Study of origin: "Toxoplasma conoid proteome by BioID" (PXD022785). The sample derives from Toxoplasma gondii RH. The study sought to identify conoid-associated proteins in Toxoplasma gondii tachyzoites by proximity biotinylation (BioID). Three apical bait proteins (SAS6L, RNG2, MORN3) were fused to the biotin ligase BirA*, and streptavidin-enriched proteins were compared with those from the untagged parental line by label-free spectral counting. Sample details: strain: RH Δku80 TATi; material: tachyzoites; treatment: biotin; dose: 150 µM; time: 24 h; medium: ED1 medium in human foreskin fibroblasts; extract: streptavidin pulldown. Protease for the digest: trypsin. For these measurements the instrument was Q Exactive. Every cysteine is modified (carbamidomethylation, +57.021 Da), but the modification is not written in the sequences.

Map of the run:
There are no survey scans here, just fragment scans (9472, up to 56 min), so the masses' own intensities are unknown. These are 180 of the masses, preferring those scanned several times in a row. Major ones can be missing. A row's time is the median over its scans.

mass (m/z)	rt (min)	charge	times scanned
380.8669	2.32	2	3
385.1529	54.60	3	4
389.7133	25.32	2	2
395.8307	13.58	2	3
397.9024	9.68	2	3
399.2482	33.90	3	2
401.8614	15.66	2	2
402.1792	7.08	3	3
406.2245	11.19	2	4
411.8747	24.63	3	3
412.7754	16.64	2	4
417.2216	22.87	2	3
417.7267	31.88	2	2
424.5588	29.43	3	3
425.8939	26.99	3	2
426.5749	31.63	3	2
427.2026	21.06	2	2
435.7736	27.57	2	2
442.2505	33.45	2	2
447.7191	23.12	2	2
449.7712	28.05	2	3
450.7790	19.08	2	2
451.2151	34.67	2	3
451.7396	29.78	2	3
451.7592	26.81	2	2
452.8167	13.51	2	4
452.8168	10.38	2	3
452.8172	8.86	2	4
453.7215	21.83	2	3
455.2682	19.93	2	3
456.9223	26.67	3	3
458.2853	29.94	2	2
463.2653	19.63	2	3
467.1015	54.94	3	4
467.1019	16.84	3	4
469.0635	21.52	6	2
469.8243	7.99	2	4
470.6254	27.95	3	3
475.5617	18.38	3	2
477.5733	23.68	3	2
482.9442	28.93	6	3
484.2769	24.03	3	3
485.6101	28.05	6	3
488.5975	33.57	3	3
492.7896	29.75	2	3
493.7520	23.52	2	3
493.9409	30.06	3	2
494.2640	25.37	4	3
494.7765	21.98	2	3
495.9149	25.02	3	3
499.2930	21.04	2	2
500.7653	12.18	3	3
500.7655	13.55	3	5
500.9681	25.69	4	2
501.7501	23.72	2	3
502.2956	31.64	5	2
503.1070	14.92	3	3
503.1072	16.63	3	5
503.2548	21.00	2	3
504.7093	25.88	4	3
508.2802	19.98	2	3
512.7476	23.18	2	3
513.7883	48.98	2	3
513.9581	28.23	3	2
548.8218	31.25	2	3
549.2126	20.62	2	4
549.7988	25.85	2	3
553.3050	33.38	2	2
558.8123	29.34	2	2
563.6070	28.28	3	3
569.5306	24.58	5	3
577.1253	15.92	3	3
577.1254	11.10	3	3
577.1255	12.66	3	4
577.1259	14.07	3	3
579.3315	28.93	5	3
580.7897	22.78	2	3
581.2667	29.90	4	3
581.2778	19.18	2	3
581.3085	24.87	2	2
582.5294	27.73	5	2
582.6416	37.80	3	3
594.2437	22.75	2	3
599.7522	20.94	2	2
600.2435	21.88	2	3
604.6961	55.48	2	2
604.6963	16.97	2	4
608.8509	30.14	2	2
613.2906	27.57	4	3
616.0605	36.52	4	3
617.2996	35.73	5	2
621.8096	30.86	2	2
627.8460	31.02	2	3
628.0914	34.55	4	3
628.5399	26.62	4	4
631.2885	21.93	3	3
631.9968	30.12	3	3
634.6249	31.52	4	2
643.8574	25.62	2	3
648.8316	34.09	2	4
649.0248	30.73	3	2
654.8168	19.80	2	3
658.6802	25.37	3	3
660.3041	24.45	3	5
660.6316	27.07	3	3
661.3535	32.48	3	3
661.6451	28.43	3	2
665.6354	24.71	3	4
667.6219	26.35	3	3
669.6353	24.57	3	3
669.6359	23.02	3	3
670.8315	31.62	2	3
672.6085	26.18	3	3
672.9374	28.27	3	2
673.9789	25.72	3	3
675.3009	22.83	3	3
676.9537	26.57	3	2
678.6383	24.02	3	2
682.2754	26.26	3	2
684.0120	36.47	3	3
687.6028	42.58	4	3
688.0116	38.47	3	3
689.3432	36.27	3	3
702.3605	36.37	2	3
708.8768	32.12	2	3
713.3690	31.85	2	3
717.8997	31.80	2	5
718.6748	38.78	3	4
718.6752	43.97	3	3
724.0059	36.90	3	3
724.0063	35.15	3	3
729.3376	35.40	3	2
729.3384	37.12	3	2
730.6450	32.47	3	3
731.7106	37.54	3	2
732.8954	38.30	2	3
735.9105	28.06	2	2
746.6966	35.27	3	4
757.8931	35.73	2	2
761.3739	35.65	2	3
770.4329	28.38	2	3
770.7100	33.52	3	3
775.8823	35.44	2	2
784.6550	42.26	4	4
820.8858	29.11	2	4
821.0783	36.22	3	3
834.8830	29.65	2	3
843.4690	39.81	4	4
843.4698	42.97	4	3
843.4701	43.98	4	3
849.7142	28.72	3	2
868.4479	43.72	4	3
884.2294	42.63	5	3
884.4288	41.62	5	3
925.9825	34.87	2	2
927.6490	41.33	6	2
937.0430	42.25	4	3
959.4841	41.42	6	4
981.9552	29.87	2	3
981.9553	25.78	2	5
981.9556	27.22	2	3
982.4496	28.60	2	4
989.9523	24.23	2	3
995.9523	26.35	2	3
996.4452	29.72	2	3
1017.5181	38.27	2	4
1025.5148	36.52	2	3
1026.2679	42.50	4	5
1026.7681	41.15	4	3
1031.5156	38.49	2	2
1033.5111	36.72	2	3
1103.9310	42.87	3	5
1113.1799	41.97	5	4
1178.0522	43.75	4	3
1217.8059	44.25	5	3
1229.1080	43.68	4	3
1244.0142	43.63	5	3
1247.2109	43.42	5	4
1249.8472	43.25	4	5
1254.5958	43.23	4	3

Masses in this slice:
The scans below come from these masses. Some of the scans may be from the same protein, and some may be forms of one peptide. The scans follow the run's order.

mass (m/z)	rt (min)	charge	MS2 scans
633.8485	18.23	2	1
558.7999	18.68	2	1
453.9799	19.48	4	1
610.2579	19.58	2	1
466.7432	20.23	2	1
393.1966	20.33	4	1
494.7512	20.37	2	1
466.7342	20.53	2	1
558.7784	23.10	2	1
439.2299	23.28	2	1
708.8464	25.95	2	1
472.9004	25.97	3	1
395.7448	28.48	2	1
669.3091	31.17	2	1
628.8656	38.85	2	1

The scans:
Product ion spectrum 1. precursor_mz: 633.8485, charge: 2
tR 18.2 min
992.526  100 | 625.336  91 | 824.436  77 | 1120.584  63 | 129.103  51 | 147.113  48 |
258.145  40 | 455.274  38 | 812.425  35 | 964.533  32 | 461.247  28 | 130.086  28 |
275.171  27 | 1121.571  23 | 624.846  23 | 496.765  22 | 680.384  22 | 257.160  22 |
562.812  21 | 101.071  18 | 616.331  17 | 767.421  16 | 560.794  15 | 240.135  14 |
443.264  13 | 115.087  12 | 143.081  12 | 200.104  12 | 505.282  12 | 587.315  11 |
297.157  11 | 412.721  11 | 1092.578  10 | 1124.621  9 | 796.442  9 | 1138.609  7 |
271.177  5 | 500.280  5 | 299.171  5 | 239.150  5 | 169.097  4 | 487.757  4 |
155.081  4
Best candidate: AAGVRPQSGPAQK (0.99)
Protein: 60S ribosomal protein L24, putative (BN1205_104030, A0A0F7UZ06)
Fragment assignments: 101.071 immonium Q, 115.087 a(2), 129.103 y(1)-H2O, 130.086 y(1)-NH3, 143.081 b(2), 147.113 y(1), 155.081 internal-GP, 169.097 internal-PA, 200.104 b(3), 257.160 y(2)-H2O, 258.145 y(2)-NH3, 271.177 a(4), 275.171 y(2), 297.157 internal-PAQ, 299.171 b(4), 412.721 b(9)++, 443.264 y(4), 455.274 b(5), 461.247 b(10)++, 487.757 b(11)-H2O++, 496.765 b(11)++, 500.280 y(5), 560.794 b(12)++, 562.812 y(11)++, 587.315 y(6), 624.846 p-H2O++, 625.336 p-NH3++, 680.384 b(7), 767.421 b(8), 796.442 a(9), 812.425 y(8), 824.436 b(9), 964.533 a(11), 992.526 b(11), 1120.584 b(12), 1124.621 y(11)

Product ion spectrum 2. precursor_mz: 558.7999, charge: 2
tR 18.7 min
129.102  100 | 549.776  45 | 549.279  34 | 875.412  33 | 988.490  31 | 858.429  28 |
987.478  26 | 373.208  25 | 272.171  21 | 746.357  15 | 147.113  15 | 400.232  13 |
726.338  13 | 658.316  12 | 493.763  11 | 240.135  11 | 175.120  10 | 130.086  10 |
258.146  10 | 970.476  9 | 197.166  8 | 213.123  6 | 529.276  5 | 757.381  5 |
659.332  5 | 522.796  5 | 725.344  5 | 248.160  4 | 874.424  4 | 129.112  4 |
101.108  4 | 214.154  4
Best candidate: KIESPNEATK (0.99)
Protein: Coatomer subunit beta (Q9U4N3)
Fragment assignments: 101.108 a(1), 129.102 y(1)-H2O, 130.086 y(1)-NH3, 147.113 y(1), 248.160 y(2), 659.332 y(6), 746.357 y(7), 875.412 y(8), 970.476 b(9), 988.490 y(9)

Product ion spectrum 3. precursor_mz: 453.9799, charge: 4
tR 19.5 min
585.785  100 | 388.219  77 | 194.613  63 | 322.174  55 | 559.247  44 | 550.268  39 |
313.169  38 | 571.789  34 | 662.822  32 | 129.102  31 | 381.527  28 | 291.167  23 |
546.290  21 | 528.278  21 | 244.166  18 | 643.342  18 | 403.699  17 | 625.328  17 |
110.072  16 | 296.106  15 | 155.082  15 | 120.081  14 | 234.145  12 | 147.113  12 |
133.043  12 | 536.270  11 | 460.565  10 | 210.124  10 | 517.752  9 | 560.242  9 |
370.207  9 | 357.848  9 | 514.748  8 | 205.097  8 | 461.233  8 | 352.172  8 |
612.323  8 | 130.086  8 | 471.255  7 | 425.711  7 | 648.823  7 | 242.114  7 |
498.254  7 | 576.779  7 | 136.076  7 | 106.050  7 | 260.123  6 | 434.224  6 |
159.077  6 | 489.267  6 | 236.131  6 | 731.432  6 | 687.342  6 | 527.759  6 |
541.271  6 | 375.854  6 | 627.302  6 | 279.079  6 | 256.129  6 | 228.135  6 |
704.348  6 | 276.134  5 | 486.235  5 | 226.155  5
Best candidate: SREADKHFGAAPGTPGSK (0.99)
Protein: 60S ribosomal protein L18, putative (BN1205_007800, B6KV50)
Fragment assignments: 110.072 immonium H, 120.081 immonium F, 129.102 y(1)-H2O, 130.086 y(1)-NH3, 147.113 y(1), 155.082 internal-PG, 159.077 internal-GT, 194.613 y(4)++, 205.097 internal-FG, 234.145 y(2), 236.131 y(5)-H2O++, 242.114 internal-PGS, 256.129 internal-PGT, 276.134 internal-FGA, 291.167 y(3), 313.169 y(7)-H2O++, 322.174 y(7)++, 370.207 y(4)-H2O, 388.219 y(4), 403.699 b(7)-H2O++, 471.255 y(5)-H2O, 486.235 b(8)++, 489.267 y(5), 514.748 b(9)++, 528.278 y(6)-H2O, 546.290 y(6), 550.268 b(10)++, 559.247 b(5), 576.779 b(11)-H2O++, 585.785 b(11)++, 625.328 y(7)-H2O, 643.342 y(7), 662.822 b(13)++, 687.342 b(6), 704.348 b(14)-H2O++

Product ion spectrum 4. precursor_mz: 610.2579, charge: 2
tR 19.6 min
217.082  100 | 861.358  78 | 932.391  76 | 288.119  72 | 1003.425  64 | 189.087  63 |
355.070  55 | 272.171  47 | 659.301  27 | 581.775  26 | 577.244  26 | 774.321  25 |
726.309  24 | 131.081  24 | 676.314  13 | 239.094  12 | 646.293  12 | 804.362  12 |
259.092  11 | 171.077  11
Best candidate: SEAASDEEEPR (0.99)
Protein: protein disulfide-isomerase (BN1205_064730, B9PM19)
Fragment assignments: 189.087 a(2), 217.082 b(2), 259.092 internal-EE, 272.171 y(2), 288.119 b(3), 659.301 y(5), 774.321 y(6), 861.358 y(7), 932.391 y(8), 1003.425 y(9)

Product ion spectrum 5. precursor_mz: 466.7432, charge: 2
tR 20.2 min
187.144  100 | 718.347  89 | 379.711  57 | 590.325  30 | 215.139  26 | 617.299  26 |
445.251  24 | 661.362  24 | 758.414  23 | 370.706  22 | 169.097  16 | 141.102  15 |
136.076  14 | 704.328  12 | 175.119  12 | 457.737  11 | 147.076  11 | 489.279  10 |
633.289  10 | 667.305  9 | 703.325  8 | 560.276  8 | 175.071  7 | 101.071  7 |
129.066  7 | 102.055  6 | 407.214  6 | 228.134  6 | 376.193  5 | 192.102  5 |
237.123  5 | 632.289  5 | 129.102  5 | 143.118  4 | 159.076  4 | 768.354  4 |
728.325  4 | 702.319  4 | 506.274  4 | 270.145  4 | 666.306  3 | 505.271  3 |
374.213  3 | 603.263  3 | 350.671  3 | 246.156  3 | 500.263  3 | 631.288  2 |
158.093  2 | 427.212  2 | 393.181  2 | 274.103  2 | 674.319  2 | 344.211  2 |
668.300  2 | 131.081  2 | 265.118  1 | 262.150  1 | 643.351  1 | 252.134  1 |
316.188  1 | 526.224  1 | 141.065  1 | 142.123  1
Best candidate: TLTGDAQAR (0.99)
Protein: Coatomer subunit beta (Q9U4N3)
Fragment assignments: 101.071 immonium Q, 131.081 internal-TG-CO, 141.065 internal-TG-H2O, 158.093 y(1)-NH3, 159.076 internal-TG, 175.119 y(1), 187.144 a(2), 215.139 b(2), 246.156 y(2), 274.103 internal-TGD, 316.188 b(3), 350.671 y(7)-H2O++, 374.213 y(3), 407.214 y(8)-H2O++, 445.251 y(4), 457.737 p-H2O++, 560.276 y(5), 617.299 y(6), 718.347 y(7)

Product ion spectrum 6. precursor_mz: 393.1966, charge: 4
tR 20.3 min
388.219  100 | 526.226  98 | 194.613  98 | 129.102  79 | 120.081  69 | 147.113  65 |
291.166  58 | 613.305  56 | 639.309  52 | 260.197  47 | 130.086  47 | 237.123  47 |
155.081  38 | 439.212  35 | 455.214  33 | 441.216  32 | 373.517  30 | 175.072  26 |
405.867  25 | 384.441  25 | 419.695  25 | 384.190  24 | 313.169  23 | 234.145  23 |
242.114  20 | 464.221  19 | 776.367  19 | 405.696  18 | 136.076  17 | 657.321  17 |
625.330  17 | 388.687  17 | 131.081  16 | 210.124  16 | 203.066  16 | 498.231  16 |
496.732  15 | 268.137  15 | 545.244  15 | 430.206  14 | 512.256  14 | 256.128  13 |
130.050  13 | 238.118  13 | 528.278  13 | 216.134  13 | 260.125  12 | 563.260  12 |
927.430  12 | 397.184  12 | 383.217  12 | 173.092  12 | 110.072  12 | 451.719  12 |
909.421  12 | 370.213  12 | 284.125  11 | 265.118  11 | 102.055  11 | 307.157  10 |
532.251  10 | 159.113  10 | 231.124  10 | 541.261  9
Against scan 3, the neutral mass is about 243.13 Da lighter. Recurring here: that scan's y(1), y(2), y(3), y(4) and y(4)++. Moved by the same mass, divided by the ion's charge: that scan's b(11)++ to 464.221 (b(9)++ here), b(13)++ to 541.261 (b(11)++ here).
Best candidate: EADKHFGAAPGTPGSK (0.90)
Protein: 60S ribosomal protein L18, putative (BN1205_007800, B6KV50)
Fragment assignments: 102.055 a(1), 110.072 immonium H, 120.081 immonium F, 129.102 y(1)-H2O, 130.086 y(1)-NH3, 147.113 y(1), 155.081 internal-PG, 173.092 a(2), 194.613 y(4)++, 216.134 y(2)-H2O, 234.145 y(2), 238.118 internal-PGT-H2O, 242.114 internal-PGS, 256.128 internal-PGT, 291.166 y(3), 313.169 y(7)-H2O++, 388.219 y(4), 419.695 b(8)-H2O++, 455.214 b(9)-H2O++, 464.221 b(9)++, 528.278 y(6)-H2O, 532.251 b(11)-H2O++, 541.261 b(11)++, 563.260 b(5)-H2O, 625.330 y(7)-H2O, 909.421 b(9)-H2O, 927.430 b(9)

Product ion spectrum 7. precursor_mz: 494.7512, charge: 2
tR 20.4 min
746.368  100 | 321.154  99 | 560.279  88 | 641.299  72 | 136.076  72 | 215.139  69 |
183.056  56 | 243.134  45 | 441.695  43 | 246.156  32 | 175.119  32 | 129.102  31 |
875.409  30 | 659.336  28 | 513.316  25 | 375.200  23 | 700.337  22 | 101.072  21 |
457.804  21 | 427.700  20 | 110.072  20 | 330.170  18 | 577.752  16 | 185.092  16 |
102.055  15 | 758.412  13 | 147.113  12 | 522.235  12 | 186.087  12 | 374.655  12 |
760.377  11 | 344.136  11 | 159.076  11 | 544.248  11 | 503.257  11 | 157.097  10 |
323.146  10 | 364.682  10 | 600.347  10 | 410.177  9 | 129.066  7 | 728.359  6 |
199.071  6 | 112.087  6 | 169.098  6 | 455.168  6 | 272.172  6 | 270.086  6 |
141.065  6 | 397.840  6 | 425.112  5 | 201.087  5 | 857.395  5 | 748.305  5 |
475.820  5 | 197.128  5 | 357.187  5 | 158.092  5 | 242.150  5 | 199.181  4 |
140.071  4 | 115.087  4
Relative to scan 2, this peptide measures about 128.10 Da lighter. The peaks in common include that scan's y(1), y(6), y(7) and y(8).
Best candidate: IESPNEATK (0.65)
Protein: Coatomer subunit beta (Q9U4N3), if the peptide is right
Fragment assignments: 102.055 immonium E, 129.102 y(1)-H2O, 147.113 y(1), 215.139 a(2), 243.134 b(2), 330.170 b(3), 364.682 y(7)-H2O++, 659.336 y(6), 728.359 y(7)-H2O, 746.368 y(7), 857.395 y(8)-H2O, 875.409 y(8)

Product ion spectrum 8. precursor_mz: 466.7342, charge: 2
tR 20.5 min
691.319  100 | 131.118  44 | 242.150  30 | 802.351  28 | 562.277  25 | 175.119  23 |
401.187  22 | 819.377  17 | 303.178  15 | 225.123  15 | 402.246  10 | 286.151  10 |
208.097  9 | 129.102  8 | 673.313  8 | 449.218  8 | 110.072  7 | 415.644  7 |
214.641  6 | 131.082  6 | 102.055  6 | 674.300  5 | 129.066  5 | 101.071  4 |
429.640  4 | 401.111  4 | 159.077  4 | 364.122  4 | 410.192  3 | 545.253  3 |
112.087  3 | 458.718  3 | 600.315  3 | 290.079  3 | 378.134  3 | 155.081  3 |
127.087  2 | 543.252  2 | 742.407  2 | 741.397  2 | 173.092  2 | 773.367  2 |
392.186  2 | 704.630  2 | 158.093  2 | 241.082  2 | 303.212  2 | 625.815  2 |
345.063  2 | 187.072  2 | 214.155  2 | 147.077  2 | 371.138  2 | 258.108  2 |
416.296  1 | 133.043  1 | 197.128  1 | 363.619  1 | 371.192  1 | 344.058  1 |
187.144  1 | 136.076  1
Best candidate: LQECVQR (0.99)
Protein: Coatomer subunit beta (Q9U4N3)
Fragment assignments: 101.071 immonium Q, 102.055 immonium E, 112.087 immonium R-NH3, 133.043 immonium C(cam), 158.093 y(1)-NH3, 175.119 y(1), 214.155 a(2), 225.123 b(2)-NH3, 242.150 b(2), 258.108 internal-QE, 286.151 y(2)-NH3, 290.079 internal-EC, 303.178 y(2), 371.192 b(3), 401.187 y(6)-H2O++, 402.246 y(3), 410.192 y(6)++, 545.253 y(4)-NH3, 562.277 y(4), 673.313 y(5)-H2O, 691.319 y(5), 802.351 y(6)-NH3, 819.377 y(6)

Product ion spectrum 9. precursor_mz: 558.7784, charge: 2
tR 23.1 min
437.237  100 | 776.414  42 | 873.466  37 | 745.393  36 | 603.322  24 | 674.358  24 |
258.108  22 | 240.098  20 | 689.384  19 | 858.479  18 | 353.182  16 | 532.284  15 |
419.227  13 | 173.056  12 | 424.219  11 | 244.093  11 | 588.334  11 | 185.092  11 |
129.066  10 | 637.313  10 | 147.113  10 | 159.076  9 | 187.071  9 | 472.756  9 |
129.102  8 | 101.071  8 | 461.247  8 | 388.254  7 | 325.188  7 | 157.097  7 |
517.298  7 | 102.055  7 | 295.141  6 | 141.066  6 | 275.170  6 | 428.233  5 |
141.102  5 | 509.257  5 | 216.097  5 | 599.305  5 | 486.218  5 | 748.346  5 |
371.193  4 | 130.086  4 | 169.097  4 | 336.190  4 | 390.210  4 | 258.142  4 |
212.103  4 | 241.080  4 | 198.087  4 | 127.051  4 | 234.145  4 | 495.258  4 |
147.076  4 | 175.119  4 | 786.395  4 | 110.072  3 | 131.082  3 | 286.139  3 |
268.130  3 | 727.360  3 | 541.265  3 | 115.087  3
Best candidate: GDAPSTAELQK (0.99)
Protein: Coatomer subunit beta (Q9U4N3)
Fragment assignments: 101.071 immonium Q, 102.055 immonium E, 129.102 y(1)-H2O, 130.086 y(1)-NH3, 141.102 internal-AP-CO, 147.113 y(1), 157.097 internal-PS-CO, 159.076 internal-DA-CO, 169.097 internal-AP, 173.056 b(2), 185.092 internal-PS, 187.071 internal-DA, 216.097 a(3), 244.093 b(3), 258.142 y(2)-NH3, 268.130 internal-PST-H2O, 275.170 y(2), 286.139 internal-PST, 336.190 y(6)-H2O++, 353.182 internal-ELQ-H2O, 371.193 internal-ELQ, 388.254 y(3), 428.233 y(8)-H2O++, 437.237 y(8)++, 472.756 y(9)++, 486.218 internal-PSTAE, 517.298 y(4), 588.334 y(5), 599.305 internal-PSTAEL, 689.384 y(6), 776.414 y(7), 873.466 y(8)

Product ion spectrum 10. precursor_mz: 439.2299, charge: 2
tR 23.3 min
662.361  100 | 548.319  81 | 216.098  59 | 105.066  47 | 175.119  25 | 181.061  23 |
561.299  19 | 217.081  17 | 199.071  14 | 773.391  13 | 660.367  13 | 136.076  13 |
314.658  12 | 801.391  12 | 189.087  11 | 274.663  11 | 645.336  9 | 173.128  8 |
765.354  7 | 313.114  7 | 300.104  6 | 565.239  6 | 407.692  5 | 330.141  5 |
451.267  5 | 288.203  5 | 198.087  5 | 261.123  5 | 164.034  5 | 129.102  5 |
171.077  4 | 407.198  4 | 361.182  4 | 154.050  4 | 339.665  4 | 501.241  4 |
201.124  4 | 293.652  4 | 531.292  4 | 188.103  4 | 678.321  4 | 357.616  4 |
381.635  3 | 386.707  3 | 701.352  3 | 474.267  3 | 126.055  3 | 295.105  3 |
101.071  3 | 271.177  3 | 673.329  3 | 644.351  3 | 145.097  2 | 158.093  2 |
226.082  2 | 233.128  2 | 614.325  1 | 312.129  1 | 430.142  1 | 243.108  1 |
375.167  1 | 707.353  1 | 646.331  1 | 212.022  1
Best candidate: SQNPYLR (0.99)
Protein: 60S ribosomal protein L18, putative (BN1205_007800, B6KV50)
Fragment assignments: 101.071 immonium Q, 136.076 immonium Y, 158.093 y(1)-NH3, 175.119 y(1), 188.103 a(2), 198.087 b(2)-H2O, 199.071 b(2)-NH3, 216.098 b(2), 233.128 internal-PY-CO, 243.108 internal-QN, 261.123 internal-PY, 271.177 y(2)-NH3, 274.663 y(4)++, 288.203 y(2), 312.129 b(3)-H2O, 313.114 b(3)-NH3, 330.141 b(3), 375.167 internal-NPY, 451.267 y(3), 531.292 y(4)-NH3, 548.319 y(4), 645.336 y(5)-NH3, 662.361 y(5), 773.391 y(6)-NH3

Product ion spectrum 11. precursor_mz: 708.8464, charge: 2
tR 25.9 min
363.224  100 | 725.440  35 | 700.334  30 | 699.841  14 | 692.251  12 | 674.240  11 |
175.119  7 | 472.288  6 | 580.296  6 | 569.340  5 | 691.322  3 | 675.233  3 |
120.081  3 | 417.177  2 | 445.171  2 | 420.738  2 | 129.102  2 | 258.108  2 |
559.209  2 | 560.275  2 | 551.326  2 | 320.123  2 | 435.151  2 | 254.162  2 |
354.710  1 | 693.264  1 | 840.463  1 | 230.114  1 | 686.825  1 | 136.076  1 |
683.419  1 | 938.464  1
Best candidate: QEGFDDPRPSLR (0.90)
Protein: Glideosome-associated protein with multiple-membrane spans GAPM3 (BN1205_019430, B9PIA4)
Fragment assignments: 120.081 immonium F, 175.119 y(1), 230.114 a(2), 254.162 internal-PR, 258.108 b(2), 320.123 internal-GFD, 354.710 y(6)-NH3++, 363.224 y(6)++, 420.738 y(7)++, 435.151 internal-GFDD, 445.171 b(4)-NH3, 472.288 y(4), 551.326 internal-PRPSL, 559.209 b(5)-H2O, 580.296 y(10)++, 674.240 b(6)-H2O, 692.251 b(6), 699.841 p-H2O++, 700.334 p-NH3++, 725.440 y(6), 840.463 y(7), 938.464 y(8)-NH3

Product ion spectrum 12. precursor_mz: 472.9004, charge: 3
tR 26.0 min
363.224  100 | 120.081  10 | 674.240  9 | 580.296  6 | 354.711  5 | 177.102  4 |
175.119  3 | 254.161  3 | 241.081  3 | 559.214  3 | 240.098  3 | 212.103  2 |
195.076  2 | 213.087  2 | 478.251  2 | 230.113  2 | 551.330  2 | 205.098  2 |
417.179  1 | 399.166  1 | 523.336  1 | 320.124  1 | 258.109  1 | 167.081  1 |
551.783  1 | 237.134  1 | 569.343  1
The same neutral mass as scan 11, at another charge and at about the same time. The peaks in common include scan 11's b(2), y(1), y(6)++ and y(10)++.
Best candidate: QEGFDDPRPSLR (0.90)
Protein: Glideosome-associated protein with multiple-membrane spans GAPM3 (BN1205_019430, B9PIA4)
Fragment assignments: 120.081 immonium F, 175.119 y(1), 177.102 internal-GF-CO, 205.098 internal-GF, 213.087 internal-DP, 230.113 a(2), 240.098 b(2)-H2O, 241.081 b(2)-NH3, 254.161 internal-PR, 258.109 b(2), 320.124 internal-GFD, 354.711 y(6)-NH3++, 363.224 y(6)++, 478.251 y(8)++, 551.330 internal-PRPSL, 551.783 y(9)++, 559.214 b(5)-H2O, 580.296 y(10)++, 674.240 b(6)-H2O

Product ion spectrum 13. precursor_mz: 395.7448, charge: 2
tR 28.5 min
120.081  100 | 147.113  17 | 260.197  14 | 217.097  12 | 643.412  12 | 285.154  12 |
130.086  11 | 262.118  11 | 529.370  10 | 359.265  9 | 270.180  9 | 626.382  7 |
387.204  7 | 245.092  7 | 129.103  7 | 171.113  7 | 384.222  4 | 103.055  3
Best candidate: FNAVVLK (0.99)
Protein: 60S ribosomal protein L18, putative (BN1205_007800, B6KV50)
Fragment assignments: 120.081 immonium F, 129.103 y(1)-H2O, 130.086 y(1)-NH3, 147.113 y(1), 171.113 internal-AV, 245.092 b(2)-NH3, 260.197 y(2), 262.118 b(2), 270.180 internal-AVV, 285.154 internal-NAV, 359.265 y(3), 384.222 internal-NAVV, 529.370 y(5), 626.382 y(6)-NH3, 643.412 y(6)

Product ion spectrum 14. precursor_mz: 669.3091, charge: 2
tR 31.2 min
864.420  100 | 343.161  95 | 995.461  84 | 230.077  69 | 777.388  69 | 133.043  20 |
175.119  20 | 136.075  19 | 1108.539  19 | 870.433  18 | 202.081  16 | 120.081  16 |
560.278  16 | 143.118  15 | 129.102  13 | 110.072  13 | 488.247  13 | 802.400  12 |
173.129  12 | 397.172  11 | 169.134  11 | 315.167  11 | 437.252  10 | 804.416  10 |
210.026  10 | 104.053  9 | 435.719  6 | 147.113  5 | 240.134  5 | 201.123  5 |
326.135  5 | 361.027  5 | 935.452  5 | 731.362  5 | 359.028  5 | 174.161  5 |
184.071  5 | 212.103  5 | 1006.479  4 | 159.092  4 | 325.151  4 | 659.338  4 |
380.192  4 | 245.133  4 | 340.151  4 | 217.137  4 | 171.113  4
Best candidate: NDLMSPNEYVR (0.99)
Protein: Coatomer subunit beta (Q9U4N3)
Fragment assignments: 104.053 immonium M, 136.075 immonium Y, 175.119 y(1), 202.081 a(2), 212.103 internal-PN, 217.137 internal-LM-CO, 230.077 b(2), 245.133 internal-LM, 315.167 a(3), 325.151 b(3)-H2O, 326.135 b(3)-NH3, 343.161 b(3), 380.192 y(6)-H2O++, 437.252 y(3), 777.388 y(6), 864.420 y(7), 995.461 y(8), 1108.539 y(9)

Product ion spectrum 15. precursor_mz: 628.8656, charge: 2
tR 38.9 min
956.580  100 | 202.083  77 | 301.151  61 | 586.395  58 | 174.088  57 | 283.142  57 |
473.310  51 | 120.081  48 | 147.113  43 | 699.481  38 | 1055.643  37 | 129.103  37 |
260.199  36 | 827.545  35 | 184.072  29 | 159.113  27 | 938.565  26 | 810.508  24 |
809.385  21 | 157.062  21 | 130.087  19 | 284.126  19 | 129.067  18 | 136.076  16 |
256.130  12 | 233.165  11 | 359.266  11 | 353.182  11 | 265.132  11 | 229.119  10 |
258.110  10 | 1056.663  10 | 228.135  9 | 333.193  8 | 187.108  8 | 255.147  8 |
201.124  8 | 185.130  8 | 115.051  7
Best candidate: NSVEQLLNVLK (0.99)
Protein: Coatomer subunit beta (Q9U4N3)
Fragment assignments: 129.103 y(1)-H2O, 130.087 y(1)-NH3, 147.113 y(1), 159.113 internal-SV-CO, 174.088 a(2), 184.072 b(2)-H2O, 187.108 internal-SV, 201.124 internal-VE-CO, 202.083 b(2), 228.135 internal-LN, 229.119 internal-VE, 258.110 internal-EQ, 260.199 y(2), 283.142 b(3)-H2O, 284.126 b(3)-NH3, 301.151 b(3), 359.266 y(3), 473.310 y(4), 586.395 y(5), 699.481 y(6), 810.508 y(7)-NH3, 827.545 y(7), 938.565 y(8)-H2O, 956.580 y(8), 1055.643 y(9)

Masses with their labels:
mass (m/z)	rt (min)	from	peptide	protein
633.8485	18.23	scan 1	AAGVRPQSGPAQK	60S ribosomal protein L24, putative (A0A0F7UZ06)
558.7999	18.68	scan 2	KIESPNEATK	Coatomer subunit beta (Q9U4N3)
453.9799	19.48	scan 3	SREADKHFGAAPGTPGSK	60S ribosomal protein L18, putative (B6KV50)
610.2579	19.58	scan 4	SEAASDEEEPR	protein disulfide-isomerase (B9PM19)
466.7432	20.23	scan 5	TLTGDAQAR	Coatomer subunit beta (Q9U4N3)
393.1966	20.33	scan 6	EADKHFGAAPGTPGSK	60S ribosomal protein L18, putative (B6KV50)
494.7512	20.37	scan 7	IESPNEATK (uncertain)	Coatomer subunit beta (Q9U4N3), if the peptide is right
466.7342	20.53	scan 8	LQECVQR	Coatomer subunit beta (Q9U4N3)
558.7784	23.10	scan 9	GDAPSTAELQK	Coatomer subunit beta (Q9U4N3)
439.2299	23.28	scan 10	SQNPYLR	60S ribosomal protein L18, putative (B6KV50)
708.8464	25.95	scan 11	QEGFDDPRPSLR	Glideosome-associated protein with multiple-membrane spans GAPM3 (B9PIA4)
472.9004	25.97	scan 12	QEGFDDPRPSLR	Glideosome-associated protein with multiple-membrane spans GAPM3 (B9PIA4)
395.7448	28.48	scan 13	FNAVVLK	60S ribosomal protein L18, putative (B6KV50)
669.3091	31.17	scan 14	NDLMSPNEYVR	Coatomer subunit beta (Q9U4N3)
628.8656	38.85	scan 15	NSVEQLLNVLK	Coatomer subunit beta (Q9U4N3)

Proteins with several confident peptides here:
- Scans 2, 5, 8, 9, 14 and 15: 6 peptides of Coatomer subunit beta (Q9U4N3). These scans cover residues 16-36, 105-115, 312-318, 357-367 and 607-615 of its 1103 residues. Scan 7 may belong here too.
- Scans 3, 6, 10 and 13: 4 peptides of 60S ribosomal protein L18, putative (BN1205_007800, B6KV50). These scans cover residues 21-27, 44-50 and 144-161 of its 187 residues.